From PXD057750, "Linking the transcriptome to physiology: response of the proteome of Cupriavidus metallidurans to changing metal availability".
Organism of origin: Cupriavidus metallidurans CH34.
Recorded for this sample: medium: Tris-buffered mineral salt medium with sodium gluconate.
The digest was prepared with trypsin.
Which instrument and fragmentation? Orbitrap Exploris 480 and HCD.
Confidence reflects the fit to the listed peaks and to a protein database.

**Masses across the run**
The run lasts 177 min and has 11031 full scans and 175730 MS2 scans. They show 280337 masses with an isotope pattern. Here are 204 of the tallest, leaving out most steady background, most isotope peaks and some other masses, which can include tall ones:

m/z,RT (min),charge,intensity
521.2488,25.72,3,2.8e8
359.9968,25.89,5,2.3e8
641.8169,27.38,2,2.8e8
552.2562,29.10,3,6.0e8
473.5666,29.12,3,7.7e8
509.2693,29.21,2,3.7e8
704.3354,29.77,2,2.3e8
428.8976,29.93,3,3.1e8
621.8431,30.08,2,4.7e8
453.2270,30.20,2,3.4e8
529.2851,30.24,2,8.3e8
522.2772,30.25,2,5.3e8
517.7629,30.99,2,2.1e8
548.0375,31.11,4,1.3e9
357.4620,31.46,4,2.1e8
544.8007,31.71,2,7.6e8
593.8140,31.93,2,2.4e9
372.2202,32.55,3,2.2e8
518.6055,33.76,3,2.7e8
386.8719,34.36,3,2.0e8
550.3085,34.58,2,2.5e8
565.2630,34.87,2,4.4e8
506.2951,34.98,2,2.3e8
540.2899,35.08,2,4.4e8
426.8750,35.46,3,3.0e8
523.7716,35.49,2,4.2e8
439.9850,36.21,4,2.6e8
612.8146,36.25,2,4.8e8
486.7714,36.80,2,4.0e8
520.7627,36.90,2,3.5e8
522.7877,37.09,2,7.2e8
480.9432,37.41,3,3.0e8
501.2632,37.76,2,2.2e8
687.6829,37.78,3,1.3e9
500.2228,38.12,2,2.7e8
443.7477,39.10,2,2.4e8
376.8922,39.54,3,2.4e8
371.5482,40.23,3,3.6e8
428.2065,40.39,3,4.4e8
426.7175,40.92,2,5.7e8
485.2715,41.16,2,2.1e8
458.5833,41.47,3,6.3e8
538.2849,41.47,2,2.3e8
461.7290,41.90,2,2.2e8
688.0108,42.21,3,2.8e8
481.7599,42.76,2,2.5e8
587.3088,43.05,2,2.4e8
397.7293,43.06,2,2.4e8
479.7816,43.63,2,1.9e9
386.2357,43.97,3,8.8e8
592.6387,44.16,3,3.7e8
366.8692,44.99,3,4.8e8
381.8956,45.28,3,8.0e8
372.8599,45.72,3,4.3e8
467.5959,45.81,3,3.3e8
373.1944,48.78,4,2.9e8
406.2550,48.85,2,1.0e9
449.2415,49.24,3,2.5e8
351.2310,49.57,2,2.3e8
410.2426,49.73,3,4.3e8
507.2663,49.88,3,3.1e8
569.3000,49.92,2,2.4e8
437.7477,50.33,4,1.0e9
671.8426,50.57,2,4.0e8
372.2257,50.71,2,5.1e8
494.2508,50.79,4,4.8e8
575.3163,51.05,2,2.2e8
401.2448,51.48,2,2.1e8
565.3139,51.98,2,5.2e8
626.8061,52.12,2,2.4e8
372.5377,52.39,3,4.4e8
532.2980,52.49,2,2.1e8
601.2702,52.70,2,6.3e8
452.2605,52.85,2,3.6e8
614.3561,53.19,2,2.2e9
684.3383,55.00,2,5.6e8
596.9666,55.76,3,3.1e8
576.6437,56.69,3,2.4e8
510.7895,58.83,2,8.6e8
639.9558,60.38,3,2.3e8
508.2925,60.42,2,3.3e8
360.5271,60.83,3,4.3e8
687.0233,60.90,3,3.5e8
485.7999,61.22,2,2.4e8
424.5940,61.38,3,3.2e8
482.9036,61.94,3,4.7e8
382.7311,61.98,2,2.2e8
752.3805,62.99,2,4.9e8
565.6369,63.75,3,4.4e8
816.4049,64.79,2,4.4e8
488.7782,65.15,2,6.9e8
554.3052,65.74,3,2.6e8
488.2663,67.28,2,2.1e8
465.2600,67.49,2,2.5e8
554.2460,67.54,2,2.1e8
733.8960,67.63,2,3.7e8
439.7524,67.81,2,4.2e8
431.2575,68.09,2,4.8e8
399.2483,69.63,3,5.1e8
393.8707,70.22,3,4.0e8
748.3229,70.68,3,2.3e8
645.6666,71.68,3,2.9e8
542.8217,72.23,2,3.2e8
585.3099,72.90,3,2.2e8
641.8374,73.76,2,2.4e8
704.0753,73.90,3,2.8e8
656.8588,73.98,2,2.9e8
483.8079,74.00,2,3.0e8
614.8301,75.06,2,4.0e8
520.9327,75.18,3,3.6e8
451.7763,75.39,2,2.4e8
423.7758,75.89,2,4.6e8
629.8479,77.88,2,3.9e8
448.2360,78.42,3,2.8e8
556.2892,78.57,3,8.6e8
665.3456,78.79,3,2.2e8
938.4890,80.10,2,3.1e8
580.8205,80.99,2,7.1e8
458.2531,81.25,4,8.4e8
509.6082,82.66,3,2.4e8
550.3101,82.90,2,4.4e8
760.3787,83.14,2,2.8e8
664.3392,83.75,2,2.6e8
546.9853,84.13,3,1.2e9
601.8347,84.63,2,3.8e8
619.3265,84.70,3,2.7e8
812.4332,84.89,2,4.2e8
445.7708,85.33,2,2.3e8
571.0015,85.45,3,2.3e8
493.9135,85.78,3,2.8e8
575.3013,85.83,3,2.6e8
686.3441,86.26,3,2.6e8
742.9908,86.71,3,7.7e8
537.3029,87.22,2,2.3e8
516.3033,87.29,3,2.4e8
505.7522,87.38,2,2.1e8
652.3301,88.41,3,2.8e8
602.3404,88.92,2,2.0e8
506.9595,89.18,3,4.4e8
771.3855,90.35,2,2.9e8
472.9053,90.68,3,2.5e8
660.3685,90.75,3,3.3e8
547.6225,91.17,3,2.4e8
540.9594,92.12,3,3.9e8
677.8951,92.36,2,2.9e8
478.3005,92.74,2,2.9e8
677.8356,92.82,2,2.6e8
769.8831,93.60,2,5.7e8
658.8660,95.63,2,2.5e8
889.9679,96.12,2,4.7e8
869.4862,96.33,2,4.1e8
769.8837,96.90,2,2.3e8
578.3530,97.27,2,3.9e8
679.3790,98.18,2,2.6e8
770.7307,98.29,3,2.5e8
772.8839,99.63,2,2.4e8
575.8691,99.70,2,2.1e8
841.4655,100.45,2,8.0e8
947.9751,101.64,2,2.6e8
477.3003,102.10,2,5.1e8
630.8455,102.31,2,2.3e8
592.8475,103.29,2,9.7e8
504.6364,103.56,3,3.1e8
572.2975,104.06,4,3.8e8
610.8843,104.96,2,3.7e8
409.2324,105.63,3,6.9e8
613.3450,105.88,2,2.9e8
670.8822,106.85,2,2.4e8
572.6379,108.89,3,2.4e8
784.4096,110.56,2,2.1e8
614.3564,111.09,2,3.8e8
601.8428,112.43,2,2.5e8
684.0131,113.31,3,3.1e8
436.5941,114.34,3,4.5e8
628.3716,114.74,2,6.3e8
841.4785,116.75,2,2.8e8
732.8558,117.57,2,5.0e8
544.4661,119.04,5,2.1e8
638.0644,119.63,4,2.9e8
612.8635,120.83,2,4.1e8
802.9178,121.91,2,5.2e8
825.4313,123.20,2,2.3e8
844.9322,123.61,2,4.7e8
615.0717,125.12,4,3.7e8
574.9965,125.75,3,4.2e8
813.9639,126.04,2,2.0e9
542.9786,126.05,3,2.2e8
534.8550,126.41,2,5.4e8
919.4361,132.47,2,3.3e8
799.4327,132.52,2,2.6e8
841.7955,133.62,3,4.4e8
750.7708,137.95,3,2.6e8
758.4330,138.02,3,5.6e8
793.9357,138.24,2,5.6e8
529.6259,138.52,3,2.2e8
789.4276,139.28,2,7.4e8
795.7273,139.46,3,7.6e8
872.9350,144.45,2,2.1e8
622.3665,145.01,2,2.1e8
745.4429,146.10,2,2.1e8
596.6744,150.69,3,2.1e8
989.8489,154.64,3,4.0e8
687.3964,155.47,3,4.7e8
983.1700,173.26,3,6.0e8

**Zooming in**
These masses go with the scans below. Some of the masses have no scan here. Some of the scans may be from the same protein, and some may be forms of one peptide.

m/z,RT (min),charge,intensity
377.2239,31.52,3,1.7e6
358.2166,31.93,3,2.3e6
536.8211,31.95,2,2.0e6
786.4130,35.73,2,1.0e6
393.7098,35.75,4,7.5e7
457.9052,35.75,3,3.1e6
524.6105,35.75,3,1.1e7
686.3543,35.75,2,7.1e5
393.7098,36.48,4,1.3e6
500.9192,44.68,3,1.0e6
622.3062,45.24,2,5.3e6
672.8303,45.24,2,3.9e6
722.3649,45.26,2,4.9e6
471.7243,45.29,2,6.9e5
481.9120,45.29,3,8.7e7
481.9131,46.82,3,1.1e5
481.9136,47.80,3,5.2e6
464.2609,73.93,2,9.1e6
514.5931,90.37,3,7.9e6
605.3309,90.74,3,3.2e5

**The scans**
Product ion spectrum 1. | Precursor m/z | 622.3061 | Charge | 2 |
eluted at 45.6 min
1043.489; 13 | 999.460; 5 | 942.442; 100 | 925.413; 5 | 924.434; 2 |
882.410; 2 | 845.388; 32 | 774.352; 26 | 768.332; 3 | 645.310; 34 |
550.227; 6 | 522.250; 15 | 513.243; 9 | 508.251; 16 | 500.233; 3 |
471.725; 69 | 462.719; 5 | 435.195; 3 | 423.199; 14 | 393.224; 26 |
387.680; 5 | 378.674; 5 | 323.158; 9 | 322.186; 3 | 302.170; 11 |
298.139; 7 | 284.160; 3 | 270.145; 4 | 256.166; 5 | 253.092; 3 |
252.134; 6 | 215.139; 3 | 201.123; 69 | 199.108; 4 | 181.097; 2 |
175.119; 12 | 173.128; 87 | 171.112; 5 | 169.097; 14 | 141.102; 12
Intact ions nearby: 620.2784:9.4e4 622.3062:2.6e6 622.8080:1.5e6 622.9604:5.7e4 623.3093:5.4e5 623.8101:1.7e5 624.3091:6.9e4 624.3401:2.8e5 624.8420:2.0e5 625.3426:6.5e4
Fragment annotation: 942.44 (y8) | 173.13 (a2) | 201.12 (b2) | 471.73 (y8(2+)) | 645.31 (y5) | 845.39 (y7) | 774.35 (y6) | 393.22 (y3) | 508.25 (y4) | 522.25 (y9(2+)) | 423.20 (y7(2+)) | 169.10 (int PA) | 1043.49 (y9) | 175.12 (y1) | 141.10 (int PA-CO) | 302.17 (b3) | 513.24 (y9-H2O(2+)) | 323.16 (y5(2+)) | 298.14 (int PAE) | 252.13 (int TPA-H2O) | 550.23 (int PAEHD) | 925.41 (y8-NH3) | 171.11 (int TP-CO) | 378.67 (y6-H2O(2+)) | 387.68 (y6(2+)) | 462.72 (y8-H2O(2+)) | 270.15 (int TPA) | 199.11 (int TP) | 284.16 (b3-H2O) | 322.19 (y2) | 215.14 (int LT) | 435.20 (int PAEH) | 253.09 (int HD) | 181.10 (int TP-H2O) | 924.43 (y8-H2O)
Matches:
1) SLTPAEHDAFR: 99%

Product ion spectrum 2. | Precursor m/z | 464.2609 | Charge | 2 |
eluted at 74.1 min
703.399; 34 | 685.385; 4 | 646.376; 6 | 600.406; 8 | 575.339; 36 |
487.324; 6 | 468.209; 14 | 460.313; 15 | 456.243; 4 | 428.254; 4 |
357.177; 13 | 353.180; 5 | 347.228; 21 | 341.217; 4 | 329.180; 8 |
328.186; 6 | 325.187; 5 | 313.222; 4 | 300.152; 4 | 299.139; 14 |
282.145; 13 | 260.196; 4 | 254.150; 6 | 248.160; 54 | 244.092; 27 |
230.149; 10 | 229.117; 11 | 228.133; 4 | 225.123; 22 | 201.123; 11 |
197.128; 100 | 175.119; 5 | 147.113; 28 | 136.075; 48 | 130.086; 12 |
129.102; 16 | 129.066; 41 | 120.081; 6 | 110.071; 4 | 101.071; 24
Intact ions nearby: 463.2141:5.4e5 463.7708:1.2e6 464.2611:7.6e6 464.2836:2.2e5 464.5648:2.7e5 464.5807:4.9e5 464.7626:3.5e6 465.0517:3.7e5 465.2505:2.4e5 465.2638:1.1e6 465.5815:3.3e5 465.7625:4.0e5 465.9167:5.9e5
Fragment annotation: 197.13 (a2) | 248.16 (y2) | 129.07 (int GA) | 575.34 (y5) | 703.40 (y7) | 147.11 (y1) | 244.09 (int GAD) | 101.07 (imm. Q) | 225.12 (b2) | 347.23 (y3) | 129.10 (y1-H2O) | 460.31 (y4) | 468.21 (b5) | 282.15 (b3) | 357.18 (int IGAD) | 130.09 (y1-NH3) | 201.12 (int VT) | 229.12 (int DL) | 230.15 (y2-H2O) | 646.38 (y6) | 254.15 (a3) | 328.19 (int DLV) | 353.18 (b4) | 325.19 (a4) | 685.39 (y7-H2O)
Matches:
1) (pyro)-QIGADLVTK: 99%

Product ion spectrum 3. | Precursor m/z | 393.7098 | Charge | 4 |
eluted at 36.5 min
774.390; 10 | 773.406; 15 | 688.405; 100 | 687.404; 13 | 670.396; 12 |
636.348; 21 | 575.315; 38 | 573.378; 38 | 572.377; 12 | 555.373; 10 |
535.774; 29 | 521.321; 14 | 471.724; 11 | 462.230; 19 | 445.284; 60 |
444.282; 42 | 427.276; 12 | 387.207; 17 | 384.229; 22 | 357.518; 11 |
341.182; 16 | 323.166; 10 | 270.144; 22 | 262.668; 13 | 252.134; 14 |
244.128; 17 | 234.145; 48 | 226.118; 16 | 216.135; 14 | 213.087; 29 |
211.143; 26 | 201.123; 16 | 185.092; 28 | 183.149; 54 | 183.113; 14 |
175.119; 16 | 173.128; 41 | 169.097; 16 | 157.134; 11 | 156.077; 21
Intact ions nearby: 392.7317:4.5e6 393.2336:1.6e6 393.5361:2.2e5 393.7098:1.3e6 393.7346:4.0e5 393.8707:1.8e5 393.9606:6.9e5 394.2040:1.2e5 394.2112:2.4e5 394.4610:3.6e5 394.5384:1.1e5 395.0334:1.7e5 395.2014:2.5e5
Fragment annotation: 173.13 (a2) | 535.77 (y9(2+)) | 270.14 (b3-H2O) | 636.35 (y5) | 387.21 (y6(2+)) | 201.12 (b2) | 773.41 (y6) | 521.32 (y4) | 183.11 (b2-H2O) | 357.52 (y9(3+))
Matches:
1) VTSLTPAEHDAFRK: 90%

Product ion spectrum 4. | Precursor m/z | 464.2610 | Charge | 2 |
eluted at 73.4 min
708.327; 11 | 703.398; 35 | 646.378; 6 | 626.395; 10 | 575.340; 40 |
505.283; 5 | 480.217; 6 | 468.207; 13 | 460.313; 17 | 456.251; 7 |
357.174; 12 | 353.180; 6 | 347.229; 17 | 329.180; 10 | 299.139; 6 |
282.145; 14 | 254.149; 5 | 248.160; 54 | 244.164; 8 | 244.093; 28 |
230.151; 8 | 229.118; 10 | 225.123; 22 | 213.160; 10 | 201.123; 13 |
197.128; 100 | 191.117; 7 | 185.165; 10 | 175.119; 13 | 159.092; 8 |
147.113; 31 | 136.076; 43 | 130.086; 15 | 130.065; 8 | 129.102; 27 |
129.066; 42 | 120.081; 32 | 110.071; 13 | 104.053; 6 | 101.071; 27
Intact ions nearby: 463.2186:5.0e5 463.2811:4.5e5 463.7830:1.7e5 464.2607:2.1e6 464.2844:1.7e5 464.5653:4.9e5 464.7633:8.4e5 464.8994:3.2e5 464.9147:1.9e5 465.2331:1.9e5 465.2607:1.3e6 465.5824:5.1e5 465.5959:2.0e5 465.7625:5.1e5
The same precursor as scan 2. The peaks in common include that scan's b5, y1, y2, y3, y4, y5, y6 and y7.
Fragment annotation: 197.13 (a2) | 248.16 (y2) | 129.07 (int GA) | 575.34 (y5) | 703.40 (y7) | 147.11 (y1) | 244.09 (int GAD) | 101.07 (imm. Q) | 129.10 (y1-H2O) | 225.12 (b2) | 347.23 (y3) | 460.31 (y4) | 130.09 (y1-NH3) | 282.15 (b3) | 201.12 (int VT) | 468.21 (b5) | 357.17 (int IGAD) | 185.17 (int LV-CO) | 229.12 (int DL) | 213.16 (int LV) | 230.15 (y2-H2O) | 353.18 (b4) | 646.38 (y6) | 254.15 (a3)
Matches:
1) (pyro)-QIGADLVTK: 99%

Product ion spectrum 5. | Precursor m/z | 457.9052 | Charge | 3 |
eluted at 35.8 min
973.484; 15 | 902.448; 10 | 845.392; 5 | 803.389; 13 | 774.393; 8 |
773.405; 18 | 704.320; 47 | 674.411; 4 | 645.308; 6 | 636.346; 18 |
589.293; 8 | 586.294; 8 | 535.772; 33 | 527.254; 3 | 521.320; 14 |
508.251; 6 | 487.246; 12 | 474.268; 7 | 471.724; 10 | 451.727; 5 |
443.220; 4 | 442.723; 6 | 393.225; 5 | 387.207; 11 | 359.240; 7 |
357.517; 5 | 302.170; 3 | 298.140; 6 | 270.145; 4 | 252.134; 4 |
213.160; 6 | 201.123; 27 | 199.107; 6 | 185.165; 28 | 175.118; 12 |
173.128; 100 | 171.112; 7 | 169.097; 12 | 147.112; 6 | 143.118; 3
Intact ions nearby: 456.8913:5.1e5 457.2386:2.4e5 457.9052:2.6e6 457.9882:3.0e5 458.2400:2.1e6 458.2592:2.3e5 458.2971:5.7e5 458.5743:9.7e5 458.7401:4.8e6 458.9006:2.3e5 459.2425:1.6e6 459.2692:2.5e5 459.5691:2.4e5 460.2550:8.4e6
Against scan 1, this peptide measures about 128.10 Da heavier. The peaks in common include scan 1's b2 and b3. Moved by the same mass, divided by the ion's charge: that scan's y3 to 521.32 (y4 here), y4 to 636.35 (y5 here), y5 to 773.41 (y6 here), y5(2+) to 387.21 (y6(2+) here), y6 to 902.45 (y7 here).
Fragment annotation: 173.13 (a2) | 535.77 (y9(2+)) | 201.12 (b2) | 773.41 (y6) | 636.35 (y5) | 973.48 (y8) | 521.32 (y4) | 169.10 (int PA) | 487.25 (y8(2+)) | 387.21 (y6(2+)) | 902.45 (y7) | 586.29 (y10(2+)) | 171.11 (int TP-CO) | 298.14 (int PAE) | 199.11 (int TP) | 147.11 (y1) | 442.72 (y7-H2O(2+)) | 357.52 (y9(3+)) | 451.73 (y7(2+)) | 270.15 (int TPA) | 252.13 (int TPA-H2O) | 527.25 (y9-NH3(2+)) | 302.17 (b3)
Matches:
1) SLTPAEHDAFRK: 99%

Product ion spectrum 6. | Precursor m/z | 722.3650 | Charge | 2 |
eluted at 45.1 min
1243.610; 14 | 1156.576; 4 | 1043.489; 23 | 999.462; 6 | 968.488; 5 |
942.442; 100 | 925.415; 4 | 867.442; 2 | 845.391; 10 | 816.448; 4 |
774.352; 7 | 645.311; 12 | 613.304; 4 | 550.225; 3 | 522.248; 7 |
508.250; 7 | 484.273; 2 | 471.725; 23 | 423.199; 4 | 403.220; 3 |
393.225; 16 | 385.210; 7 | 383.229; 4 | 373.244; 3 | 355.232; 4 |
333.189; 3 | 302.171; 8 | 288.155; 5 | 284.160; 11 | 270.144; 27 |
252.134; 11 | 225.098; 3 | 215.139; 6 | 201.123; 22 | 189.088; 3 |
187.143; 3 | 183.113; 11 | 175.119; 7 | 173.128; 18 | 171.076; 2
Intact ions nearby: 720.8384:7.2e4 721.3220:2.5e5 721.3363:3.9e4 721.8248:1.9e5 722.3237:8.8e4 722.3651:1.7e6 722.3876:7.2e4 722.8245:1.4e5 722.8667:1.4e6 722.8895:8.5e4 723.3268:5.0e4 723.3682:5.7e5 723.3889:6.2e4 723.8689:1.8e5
Relative to scan 3, this peptide measures about 128.09 Da lighter. Recurring here: scan 3's b2. Shifted by that mass, divided by the ion's charge: scan 3's y4 to 393.23 (y3 here), y5 to 508.25 (y4 here), y6 to 645.31 (y5 here), y9(2+) to 471.73 (y8(2+) here).
Fragment annotation: 942.44 (y8) | 270.14 (b3-H2O) | 471.73 (y8(2+)) | 1043.49 (y9) | 201.12 (b2) | 173.13 (a2) | 393.23 (y3) | 1243.61 (y11) | 645.31 (y5) | 284.16 (int TSL-H2O) | 183.11 (b2-H2O) | 845.39 (y7) | 302.17 (int TSL) | 175.12 (y1) | 774.35 (y6) | 508.25 (y4) | 522.25 (y9(2+)) | 215.14 (int LT) | 288.16 (b3) | 925.42 (y8-NH3) | 383.23 (b4-H2O) | 423.20 (y7(2+)) | 1156.58 (y10) | 613.30 (y11-H2O(2+)) | 189.09 (int TS) | 550.23 (int PAEHD) | 403.22 (int TSLT) | 187.14 (int LT-CO) | 171.08 (int TS-H2O) | 484.27 (b5-H2O)
Matches:
1) VTSLTPAEHDAFR: 99%

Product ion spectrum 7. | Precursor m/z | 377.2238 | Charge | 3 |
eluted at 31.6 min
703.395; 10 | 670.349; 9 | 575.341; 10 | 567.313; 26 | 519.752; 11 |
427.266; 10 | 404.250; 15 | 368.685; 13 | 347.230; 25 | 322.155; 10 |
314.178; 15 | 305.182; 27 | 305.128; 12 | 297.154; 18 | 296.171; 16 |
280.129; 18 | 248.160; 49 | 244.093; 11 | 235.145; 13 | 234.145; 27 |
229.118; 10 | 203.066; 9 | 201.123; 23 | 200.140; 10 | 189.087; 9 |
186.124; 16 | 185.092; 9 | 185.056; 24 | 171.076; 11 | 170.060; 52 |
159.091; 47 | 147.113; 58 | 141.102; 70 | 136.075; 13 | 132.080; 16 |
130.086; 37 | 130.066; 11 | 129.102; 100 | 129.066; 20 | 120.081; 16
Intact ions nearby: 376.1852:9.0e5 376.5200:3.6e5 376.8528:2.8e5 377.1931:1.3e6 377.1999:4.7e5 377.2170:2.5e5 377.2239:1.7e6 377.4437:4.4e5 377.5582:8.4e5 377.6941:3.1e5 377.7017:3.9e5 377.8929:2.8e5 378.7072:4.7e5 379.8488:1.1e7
Compared with scan 4, the neutral mass is about 202.14 Da heavier. Recurring here: scan 4's y1, y2, y3, y5 and y7. Moved by the same mass: scan 4's b2 to 427.27 (b3 here), b5 to 670.35 (b6 here).
Fragment annotation: 129.10 (y1-H2O) | 147.11 (y1) | 248.16 (y2) | 130.09 (y1-NH3) | 347.23 (y3) | 297.15 (b2-NH3) | 296.17 (b2-H2O) | 314.18 (b2) | 244.09 (int GAD) | 427.27 (b3) | 703.40 (y7) | 575.34 (y5) | 670.35 (b6)
Matches:
1) K(cam)QIGADLVTK: 60%
2) (cam)-KQIGADLVTK: 30%
Too few site-determining ions to place the modification firmly.

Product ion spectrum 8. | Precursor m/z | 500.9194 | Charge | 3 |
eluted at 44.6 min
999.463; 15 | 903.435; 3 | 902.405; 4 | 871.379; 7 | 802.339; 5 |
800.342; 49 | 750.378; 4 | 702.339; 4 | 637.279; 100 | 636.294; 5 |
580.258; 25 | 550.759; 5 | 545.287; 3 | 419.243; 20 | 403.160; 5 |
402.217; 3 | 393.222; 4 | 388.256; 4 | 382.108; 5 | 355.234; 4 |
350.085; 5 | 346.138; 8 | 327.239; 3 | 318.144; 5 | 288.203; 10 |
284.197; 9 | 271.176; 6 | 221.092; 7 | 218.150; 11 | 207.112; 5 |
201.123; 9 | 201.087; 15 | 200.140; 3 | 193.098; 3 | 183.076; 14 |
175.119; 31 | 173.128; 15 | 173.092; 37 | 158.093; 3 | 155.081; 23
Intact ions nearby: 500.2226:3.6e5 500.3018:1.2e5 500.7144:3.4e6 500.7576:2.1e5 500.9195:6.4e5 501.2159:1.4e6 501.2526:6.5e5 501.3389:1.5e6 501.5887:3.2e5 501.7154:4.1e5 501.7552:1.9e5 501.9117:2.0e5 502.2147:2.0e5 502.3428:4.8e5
Against scan 6, this peptide measures about 57.02 Da heavier. The peaks in common include scan 6's b2, y1 and y3. Shifted by that mass, divided by the ion's charge: scan 6's y7 to 902.41, y8 to 999.46, y9(2+) to 550.76.
Fragment annotation: 175.12 (y1) | 173.13 (a2) | 999.46 (y8) | 201.12 (b2) | 550.76 (y9(2+)) | 393.22 (y3) | 902.41 (y7) | 158.09 (y1-NH3)
Matches:
1) VTSLTPAEH(cam)DAFR: 65%
2) VTSLTPAEHD(cam)AFR: 10%
Too few site-determining ions to place the modification firmly.

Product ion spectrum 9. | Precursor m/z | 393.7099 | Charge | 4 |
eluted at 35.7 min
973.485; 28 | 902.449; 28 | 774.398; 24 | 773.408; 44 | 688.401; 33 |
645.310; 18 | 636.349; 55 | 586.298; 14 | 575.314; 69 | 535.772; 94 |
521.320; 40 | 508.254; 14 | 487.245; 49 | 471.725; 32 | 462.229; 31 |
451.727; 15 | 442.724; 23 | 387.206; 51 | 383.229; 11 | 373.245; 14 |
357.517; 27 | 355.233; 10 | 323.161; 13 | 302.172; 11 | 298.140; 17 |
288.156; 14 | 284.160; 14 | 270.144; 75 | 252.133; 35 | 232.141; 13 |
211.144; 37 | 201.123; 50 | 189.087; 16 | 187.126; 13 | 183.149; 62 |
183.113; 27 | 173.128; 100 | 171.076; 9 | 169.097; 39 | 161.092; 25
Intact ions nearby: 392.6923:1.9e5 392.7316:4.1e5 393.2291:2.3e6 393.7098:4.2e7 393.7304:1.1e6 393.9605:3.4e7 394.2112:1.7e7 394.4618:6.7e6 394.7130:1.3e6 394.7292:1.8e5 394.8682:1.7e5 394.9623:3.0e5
The same precursor as scan 3. Recurring here: scan 3's b2, y4, y5, y6, y6(2+), y9(2+) and y9(3+).
Fragment annotation: 173.13 (a2) | 535.77 (y9(2+)) | 270.14 (b3-H2O) | 636.35 (y5) | 387.21 (y6(2+)) | 201.12 (b2) | 487.25 (y8(2+)) | 773.41 (y6) | 521.32 (y4) | 169.10 (int PA) | 902.45 (y7) | 973.49 (y8) | 357.52 (y9(3+)) | 183.11 (b2-H2O) | 161.09 (int TS-CO) | 442.72 (y7-H2O(2+)) | 298.14 (int PAE) | 189.09 (int TS) | 451.73 (y7(2+)) | 284.16 (int TSL-H2O) | 586.30 (y10(2+)) | 288.16 (b3) | 383.23 (b4-H2O) | 302.17 (int TSL) | 171.08 (int TS-H2O)
Matches:
1) VTSLTPAEHDAFRK: 99%

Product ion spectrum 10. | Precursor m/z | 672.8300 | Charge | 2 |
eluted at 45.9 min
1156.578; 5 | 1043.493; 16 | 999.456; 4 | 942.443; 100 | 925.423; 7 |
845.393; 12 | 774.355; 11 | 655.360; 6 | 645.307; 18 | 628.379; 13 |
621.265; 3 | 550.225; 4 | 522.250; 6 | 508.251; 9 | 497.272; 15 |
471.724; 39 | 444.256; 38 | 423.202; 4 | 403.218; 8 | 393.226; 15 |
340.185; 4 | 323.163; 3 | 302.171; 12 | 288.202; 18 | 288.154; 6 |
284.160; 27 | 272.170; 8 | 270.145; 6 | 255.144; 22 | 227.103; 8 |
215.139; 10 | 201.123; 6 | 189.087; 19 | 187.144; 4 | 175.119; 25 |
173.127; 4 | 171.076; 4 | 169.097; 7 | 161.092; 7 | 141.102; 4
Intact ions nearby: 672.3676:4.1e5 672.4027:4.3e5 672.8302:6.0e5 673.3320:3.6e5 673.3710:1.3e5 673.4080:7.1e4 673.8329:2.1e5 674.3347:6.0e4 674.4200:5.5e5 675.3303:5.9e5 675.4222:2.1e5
Compared with scan 6, this peptide measures about 99.07 Da lighter. The two peak together, so the shorter may have broken off the longer in the ion source. The peaks in common include scan 6's y6, y7, y7(2+), y8, y8(2+), y9, y9(2+) and y10. Moved by the same mass: that scan's b3 to 189.09 (b2 here).
Fragment annotation: 942.44 (y8) | 471.72 (y8(2+)) | 284.16 (b3-H2O) | 175.12 (y1) | 189.09 (b2) | 645.31 (y5) | 1043.49 (y9) | 393.23 (y3) | 845.39 (y7) | 302.17 (b3) | 774.36 (y6) | 215.14 (int LT) | 508.25 (y4) | 403.22 (b4) | 161.09 (a2) | 925.42 (y8-NH3) | 169.10 (int PA) | 522.25 (y9(2+)) | 201.12 (int SL) | 270.15 (int TPA) | 1156.58 (y10) | 173.13 (int SL-CO) | 141.10 (int PA-CO) | 423.20 (y7(2+)) | 171.08 (b2-H2O) | 187.14 (int LT-CO) | 550.23 (int PAEHD) | 621.27 (int PAEHDA)
Matches:
1) TSLTPAEHDAFR: 99%

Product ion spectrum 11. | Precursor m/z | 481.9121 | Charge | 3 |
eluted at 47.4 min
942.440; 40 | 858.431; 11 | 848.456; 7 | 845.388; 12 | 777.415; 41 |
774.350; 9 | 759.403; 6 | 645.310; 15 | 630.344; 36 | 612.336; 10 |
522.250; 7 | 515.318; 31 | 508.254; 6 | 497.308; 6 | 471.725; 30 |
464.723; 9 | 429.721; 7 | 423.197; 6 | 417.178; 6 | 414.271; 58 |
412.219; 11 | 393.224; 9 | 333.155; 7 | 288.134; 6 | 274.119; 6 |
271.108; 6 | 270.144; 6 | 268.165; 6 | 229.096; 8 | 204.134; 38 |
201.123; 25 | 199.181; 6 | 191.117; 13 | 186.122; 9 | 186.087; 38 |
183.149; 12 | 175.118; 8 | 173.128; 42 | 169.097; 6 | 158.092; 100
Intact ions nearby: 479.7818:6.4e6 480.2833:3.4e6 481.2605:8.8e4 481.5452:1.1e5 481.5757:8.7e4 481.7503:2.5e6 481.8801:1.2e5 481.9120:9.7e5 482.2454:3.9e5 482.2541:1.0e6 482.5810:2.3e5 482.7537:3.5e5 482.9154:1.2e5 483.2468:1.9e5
Same neutral mass as scan 6, in a different charge state, but 2 min later. The peaks in common include that scan's y4, y5, y6, y7, y7(2+), y8, y8(2+) and y9(2+).
Fragment annotation: 158.09 (y1-NH3) | 173.13 (a2) | 942.44 (y8) | 471.73 (y8(2+)) | 201.12 (b2) | 645.31 (y5) | 845.39 (y7) | 774.35 (y6) | 393.22 (y3) | 175.12 (y1) | 522.25 (y9(2+)) | 169.10 (int PA) | 270.14 (b3-H2O) | 423.20 (y7(2+)) | 508.25 (y4)
Matches:
1) VTSLTPAEHDAFR: 99%

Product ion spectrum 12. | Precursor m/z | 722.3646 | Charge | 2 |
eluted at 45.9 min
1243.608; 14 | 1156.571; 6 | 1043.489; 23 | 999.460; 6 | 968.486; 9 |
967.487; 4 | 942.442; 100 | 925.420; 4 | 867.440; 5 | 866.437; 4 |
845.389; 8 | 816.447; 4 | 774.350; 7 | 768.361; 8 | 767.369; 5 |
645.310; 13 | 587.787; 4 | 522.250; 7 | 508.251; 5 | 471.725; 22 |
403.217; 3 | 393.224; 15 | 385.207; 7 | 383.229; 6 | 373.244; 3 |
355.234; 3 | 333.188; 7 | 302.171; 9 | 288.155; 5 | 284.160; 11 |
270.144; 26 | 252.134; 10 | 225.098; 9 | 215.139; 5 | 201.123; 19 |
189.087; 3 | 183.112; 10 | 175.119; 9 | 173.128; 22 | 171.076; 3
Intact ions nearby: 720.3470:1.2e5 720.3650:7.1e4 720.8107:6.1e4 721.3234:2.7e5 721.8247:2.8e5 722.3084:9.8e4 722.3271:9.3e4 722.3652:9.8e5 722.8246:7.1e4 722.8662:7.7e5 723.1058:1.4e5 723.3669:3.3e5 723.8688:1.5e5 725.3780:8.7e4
The same neutral mass as scan 11, at another charge, but 2 min earlier. Shared peaks include scan 11's y3, y4, y5, y6, y7, y8, y8(2+) and y9(2+).
Fragment annotation: 942.44 (y8) | 270.14 (b3-H2O) | 1043.49 (y9) | 173.13 (a2) | 471.73 (y8(2+)) | 201.12 (b2) | 393.22 (y3) | 1243.61 (y11) | 645.31 (y5) | 284.16 (int TSL-H2O) | 183.11 (b2-H2O) | 175.12 (y1) | 302.17 (int TSL) | 845.39 (y7) | 774.35 (y6) | 522.25 (y9(2+)) | 383.23 (b4-H2O) | 1156.57 (y10) | 508.25 (y4) | 215.14 (int LT) | 288.16 (b3) | 925.42 (y8-NH3) | 403.22 (int TSLT) | 189.09 (int TS) | 171.08 (int TS-H2O)
Matches:
1) VTSLTPAEHDAFR: 99%

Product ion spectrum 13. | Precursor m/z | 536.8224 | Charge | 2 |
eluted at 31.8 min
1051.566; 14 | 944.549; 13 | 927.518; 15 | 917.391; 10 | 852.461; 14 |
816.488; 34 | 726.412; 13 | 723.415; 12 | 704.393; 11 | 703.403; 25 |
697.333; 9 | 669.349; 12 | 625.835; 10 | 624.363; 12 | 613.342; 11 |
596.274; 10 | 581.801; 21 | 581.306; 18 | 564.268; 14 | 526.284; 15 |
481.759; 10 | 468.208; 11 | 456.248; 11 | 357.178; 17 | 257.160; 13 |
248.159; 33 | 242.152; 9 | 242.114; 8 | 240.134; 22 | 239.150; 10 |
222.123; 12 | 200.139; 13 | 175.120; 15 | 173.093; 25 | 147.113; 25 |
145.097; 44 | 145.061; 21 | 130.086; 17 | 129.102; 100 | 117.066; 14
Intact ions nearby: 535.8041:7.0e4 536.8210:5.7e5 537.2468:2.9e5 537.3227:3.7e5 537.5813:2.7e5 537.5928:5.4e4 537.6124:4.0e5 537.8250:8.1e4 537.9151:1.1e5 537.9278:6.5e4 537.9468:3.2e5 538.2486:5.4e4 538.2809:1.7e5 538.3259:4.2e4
Relative to scan 4, this peptide measures about 145.12 Da heavier. The peaks in common include scan 4's y1, y2 and y7. Moved by the same mass: that scan's b5 to 613.34 (b6 here).
Fragment annotation: 129.10 (y1-H2O) | 816.49 (y8) | 248.16 (y2) | 147.11 (y1) | 703.40 (y7) | 240.13 (b2-NH3) | 357.18 (int IGAD) | 130.09 (y1-NH3) | 927.52 (y9-NH3) | 944.55 (y9) | 726.41 (b7) | 257.16 (b2) | 613.34 (b6) | 239.15 (b2-H2O) | 242.15 (int IGA)
Matches:
1) KQIGADLVTK: 99%

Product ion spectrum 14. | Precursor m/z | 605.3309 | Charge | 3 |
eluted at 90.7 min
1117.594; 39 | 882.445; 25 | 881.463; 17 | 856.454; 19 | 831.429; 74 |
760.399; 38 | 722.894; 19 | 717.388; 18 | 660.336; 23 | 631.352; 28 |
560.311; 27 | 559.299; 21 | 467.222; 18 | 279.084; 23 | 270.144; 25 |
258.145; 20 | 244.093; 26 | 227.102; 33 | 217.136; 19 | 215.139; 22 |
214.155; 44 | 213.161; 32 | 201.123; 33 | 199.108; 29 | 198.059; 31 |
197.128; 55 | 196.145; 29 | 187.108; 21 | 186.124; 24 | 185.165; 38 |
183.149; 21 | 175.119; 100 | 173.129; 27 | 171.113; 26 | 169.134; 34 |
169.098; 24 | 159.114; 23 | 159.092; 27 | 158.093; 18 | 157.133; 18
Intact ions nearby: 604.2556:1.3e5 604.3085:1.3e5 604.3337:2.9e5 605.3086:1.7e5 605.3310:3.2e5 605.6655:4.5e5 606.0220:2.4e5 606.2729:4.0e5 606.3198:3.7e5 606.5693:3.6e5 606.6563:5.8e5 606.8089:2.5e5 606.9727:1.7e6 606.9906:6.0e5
Fragment annotation: 175.12 (y1) | 831.43 (y8) | 214.16 (a2) | 1117.59 (y10) | 760.40 (y7) | 631.35 (y6) | 560.31 (y5) | 244.09 (int GAD) | 559.30 (y10(2+)) | 722.89 (y13(2+)) | 158.09 (y1-NH3) | 467.22 (b5-H2O)
Matches:
1) QIGADLVTK(cam)AEASIANR: 40%

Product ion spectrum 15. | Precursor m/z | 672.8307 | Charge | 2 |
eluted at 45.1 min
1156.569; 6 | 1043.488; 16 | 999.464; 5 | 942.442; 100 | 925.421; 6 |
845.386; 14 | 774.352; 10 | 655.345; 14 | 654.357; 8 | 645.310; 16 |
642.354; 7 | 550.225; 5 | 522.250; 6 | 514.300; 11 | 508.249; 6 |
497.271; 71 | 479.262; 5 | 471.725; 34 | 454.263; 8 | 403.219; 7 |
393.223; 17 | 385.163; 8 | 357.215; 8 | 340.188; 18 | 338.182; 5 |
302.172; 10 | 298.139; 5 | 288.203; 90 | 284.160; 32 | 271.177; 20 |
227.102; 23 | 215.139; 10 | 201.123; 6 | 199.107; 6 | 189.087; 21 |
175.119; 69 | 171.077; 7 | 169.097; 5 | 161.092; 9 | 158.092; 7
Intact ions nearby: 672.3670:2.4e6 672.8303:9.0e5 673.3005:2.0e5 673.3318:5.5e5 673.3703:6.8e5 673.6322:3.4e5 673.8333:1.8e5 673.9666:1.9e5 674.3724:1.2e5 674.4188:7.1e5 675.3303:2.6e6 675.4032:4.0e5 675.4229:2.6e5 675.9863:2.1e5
Same precursor as scan 10. Shared peaks include that scan's y5, y6, y7, y8, y8(2+), y9, y9(2+) and y10.
Fragment annotation: 942.44 (y8) | 175.12 (y1) | 471.73 (y8(2+)) | 284.16 (b3-H2O) | 189.09 (b2) | 393.22 (y3) | 1043.49 (y9) | 645.31 (y5) | 845.39 (y7) | 774.35 (y6) | 302.17 (b3) | 215.14 (int LT) | 161.09 (a2) | 403.22 (b4) | 171.08 (b2-H2O) | 158.09 (y1-NH3) | 199.11 (int TP) | 522.25 (y9(2+)) | 1156.57 (y10) | 925.42 (y8-NH3) | 201.12 (int SL) | 508.25 (y4) | 550.23 (int PAEHD) | 169.10 (int PA) | 298.14 (int PAE)
Matches:
1) TSLTPAEHDAFR: 99%

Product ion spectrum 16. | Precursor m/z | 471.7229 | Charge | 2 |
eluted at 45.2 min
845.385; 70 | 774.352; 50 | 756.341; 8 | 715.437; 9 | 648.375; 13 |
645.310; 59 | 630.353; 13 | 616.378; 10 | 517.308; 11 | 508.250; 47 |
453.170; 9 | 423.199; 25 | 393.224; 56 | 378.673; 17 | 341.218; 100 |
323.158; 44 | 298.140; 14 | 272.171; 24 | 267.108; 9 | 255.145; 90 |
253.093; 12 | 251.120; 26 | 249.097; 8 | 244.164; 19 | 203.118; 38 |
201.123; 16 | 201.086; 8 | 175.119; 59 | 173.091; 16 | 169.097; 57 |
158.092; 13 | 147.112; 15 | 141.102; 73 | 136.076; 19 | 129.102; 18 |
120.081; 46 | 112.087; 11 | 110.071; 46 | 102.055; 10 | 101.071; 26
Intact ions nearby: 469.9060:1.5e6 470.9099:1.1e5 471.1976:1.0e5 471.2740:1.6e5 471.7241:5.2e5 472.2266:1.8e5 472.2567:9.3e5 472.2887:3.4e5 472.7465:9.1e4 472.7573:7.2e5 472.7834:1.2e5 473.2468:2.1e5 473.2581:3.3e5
Compared with scan 1, this peptide measures about 301.17 Da lighter. Recurring here: scan 1's y1, y3, y4, y5, y5(2+), y6, y7 and y7(2+).
Fragment annotation: 141.10 (a2) | 845.39 (y7) | 175.12 (y1) | 645.31 (y5) | 169.10 (b2) | 393.22 (y3) | 774.35 (y6) | 508.25 (y4) | 120.08 (imm. F) | 110.07 (imm. H) | 323.16 (y5(2+)) | 423.20 (y7(2+)) | 378.67 (y6-H2O(2+)) | 173.09 (int AE-CO) | 298.14 (b3) | 158.09 (y1-NH3) | 253.09 (int HD) | 112.09 (imm. R-NH3) | 102.06 (imm. E) | 267.11 (int EH) | 453.17 (int AEHD) | 756.34 (y6-H2O) | 201.09 (int AE) | 249.10 (int EH-H2O)
Matches:
1) PAEHDAFR: 99%

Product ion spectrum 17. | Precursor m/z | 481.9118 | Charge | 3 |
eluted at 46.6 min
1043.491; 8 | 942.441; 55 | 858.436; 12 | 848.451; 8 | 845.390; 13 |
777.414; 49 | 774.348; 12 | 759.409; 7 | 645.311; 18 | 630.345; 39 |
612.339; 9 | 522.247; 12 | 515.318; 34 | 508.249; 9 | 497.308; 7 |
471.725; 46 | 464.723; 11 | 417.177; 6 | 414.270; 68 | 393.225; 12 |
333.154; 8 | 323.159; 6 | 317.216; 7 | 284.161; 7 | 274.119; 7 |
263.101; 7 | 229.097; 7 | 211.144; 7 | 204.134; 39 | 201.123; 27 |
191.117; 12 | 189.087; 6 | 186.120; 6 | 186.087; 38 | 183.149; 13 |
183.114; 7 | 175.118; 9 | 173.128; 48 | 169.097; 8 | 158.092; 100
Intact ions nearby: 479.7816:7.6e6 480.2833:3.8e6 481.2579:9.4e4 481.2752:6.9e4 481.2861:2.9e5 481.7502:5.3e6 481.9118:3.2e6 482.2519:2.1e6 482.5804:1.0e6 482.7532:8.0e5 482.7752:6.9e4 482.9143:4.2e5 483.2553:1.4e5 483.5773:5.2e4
Same precursor as scan 11. Shared peaks include scan 11's y3, y4, y5, y6, y7, y8, y8(2+) and y9(2+).
Fragment annotation: 158.09 (y1-NH3) | 942.44 (y8) | 173.13 (a2) | 471.73 (y8(2+)) | 201.12 (b2) | 645.31 (y5) | 845.39 (y7) | 393.23 (y3) | 774.35 (y6) | 522.25 (y9(2+)) | 175.12 (y1) | 508.25 (y4) | 1043.49 (y9) | 169.10 (int PA) | 183.11 (b2-H2O) | 189.09 (int TS) | 323.16 (y5(2+))
Matches:
1) VTSLTPAEHDAFR: 99%
Probably mixed in: NAFNTPIGK, charge 2, m/z 481.26; its peaks: 186.09 (b2) | 204.13 (y2) | 317.22 (y3) | 333.15 (b3) | 414.27 (y4) | 515.32 (y5)

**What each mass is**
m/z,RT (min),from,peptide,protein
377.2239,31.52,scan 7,K(cam)QIGADLVTK (site uncertain),"TRAP dicarboxylate transporter, DctP subunit (Q1LP90)"
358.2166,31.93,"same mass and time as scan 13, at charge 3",KQIGADLVTK,"TRAP dicarboxylate transporter, DctP subunit (Q1LP90)"
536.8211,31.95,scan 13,KQIGADLVTK,"TRAP dicarboxylate transporter, DctP subunit (Q1LP90)"
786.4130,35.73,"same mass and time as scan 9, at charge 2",VTSLTPAEHDAFRK,"TRAP dicarboxylate transporter, DctP subunit (Q1LP90)"
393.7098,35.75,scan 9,VTSLTPAEHDAFRK,"TRAP dicarboxylate transporter, DctP subunit (Q1LP90)"
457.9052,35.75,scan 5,SLTPAEHDAFRK,"TRAP dicarboxylate transporter, DctP subunit (Q1LP90)"
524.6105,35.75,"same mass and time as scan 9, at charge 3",VTSLTPAEHDAFRK,"TRAP dicarboxylate transporter, DctP subunit (Q1LP90)"
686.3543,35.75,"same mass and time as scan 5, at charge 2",SLTPAEHDAFRK,"TRAP dicarboxylate transporter, DctP subunit (Q1LP90)"
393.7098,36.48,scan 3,VTSLTPAEHDAFRK,"TRAP dicarboxylate transporter, DctP subunit (Q1LP90)"
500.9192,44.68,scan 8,VTSLTPAEH(cam)DAFR (uncertain),"TRAP dicarboxylate transporter, DctP subunit (Q1LP90), if the peptide is right"
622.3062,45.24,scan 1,SLTPAEHDAFR,"TRAP dicarboxylate transporter, DctP subunit (Q1LP90)"
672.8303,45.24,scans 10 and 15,TSLTPAEHDAFR,"TRAP dicarboxylate transporter, DctP subunit (Q1LP90)"
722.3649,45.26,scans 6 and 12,VTSLTPAEHDAFR,"TRAP dicarboxylate transporter, DctP subunit (Q1LP90)"
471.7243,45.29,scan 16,PAEHDAFR,"TRAP dicarboxylate transporter, DctP subunit (Q1LP90)"
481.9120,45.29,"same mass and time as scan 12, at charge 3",VTSLTPAEHDAFR,"TRAP dicarboxylate transporter, DctP subunit (Q1LP90)"
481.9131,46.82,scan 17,VTSLTPAEHDAFR,"TRAP dicarboxylate transporter, DctP subunit (Q1LP90)"
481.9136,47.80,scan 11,VTSLTPAEHDAFR,"TRAP dicarboxylate transporter, DctP subunit (Q1LP90)"
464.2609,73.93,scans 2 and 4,(pyro)-QIGADLVTK,"TRAP dicarboxylate transporter, DctP subunit (Q1LP90)"
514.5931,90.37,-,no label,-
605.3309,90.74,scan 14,QIGADLVTK(cam)AEASIANR (only a guess),"TRAP dicarboxylate transporter, DctP subunit (Q1LP90), if the peptide is right"

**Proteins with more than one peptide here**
- Scans 1, 2, 3, 4, 5, 6, 7, 9, 10, 11, 12, 13, 15, 16 and 17: 8 peptides of TRAP dicarboxylate transporter, DctP subunit (Rmet_1150, Q1LP90). These scans cover residues 301-314 and 325-334 of its 343 residues. Scans 8 and 14 may belong here too.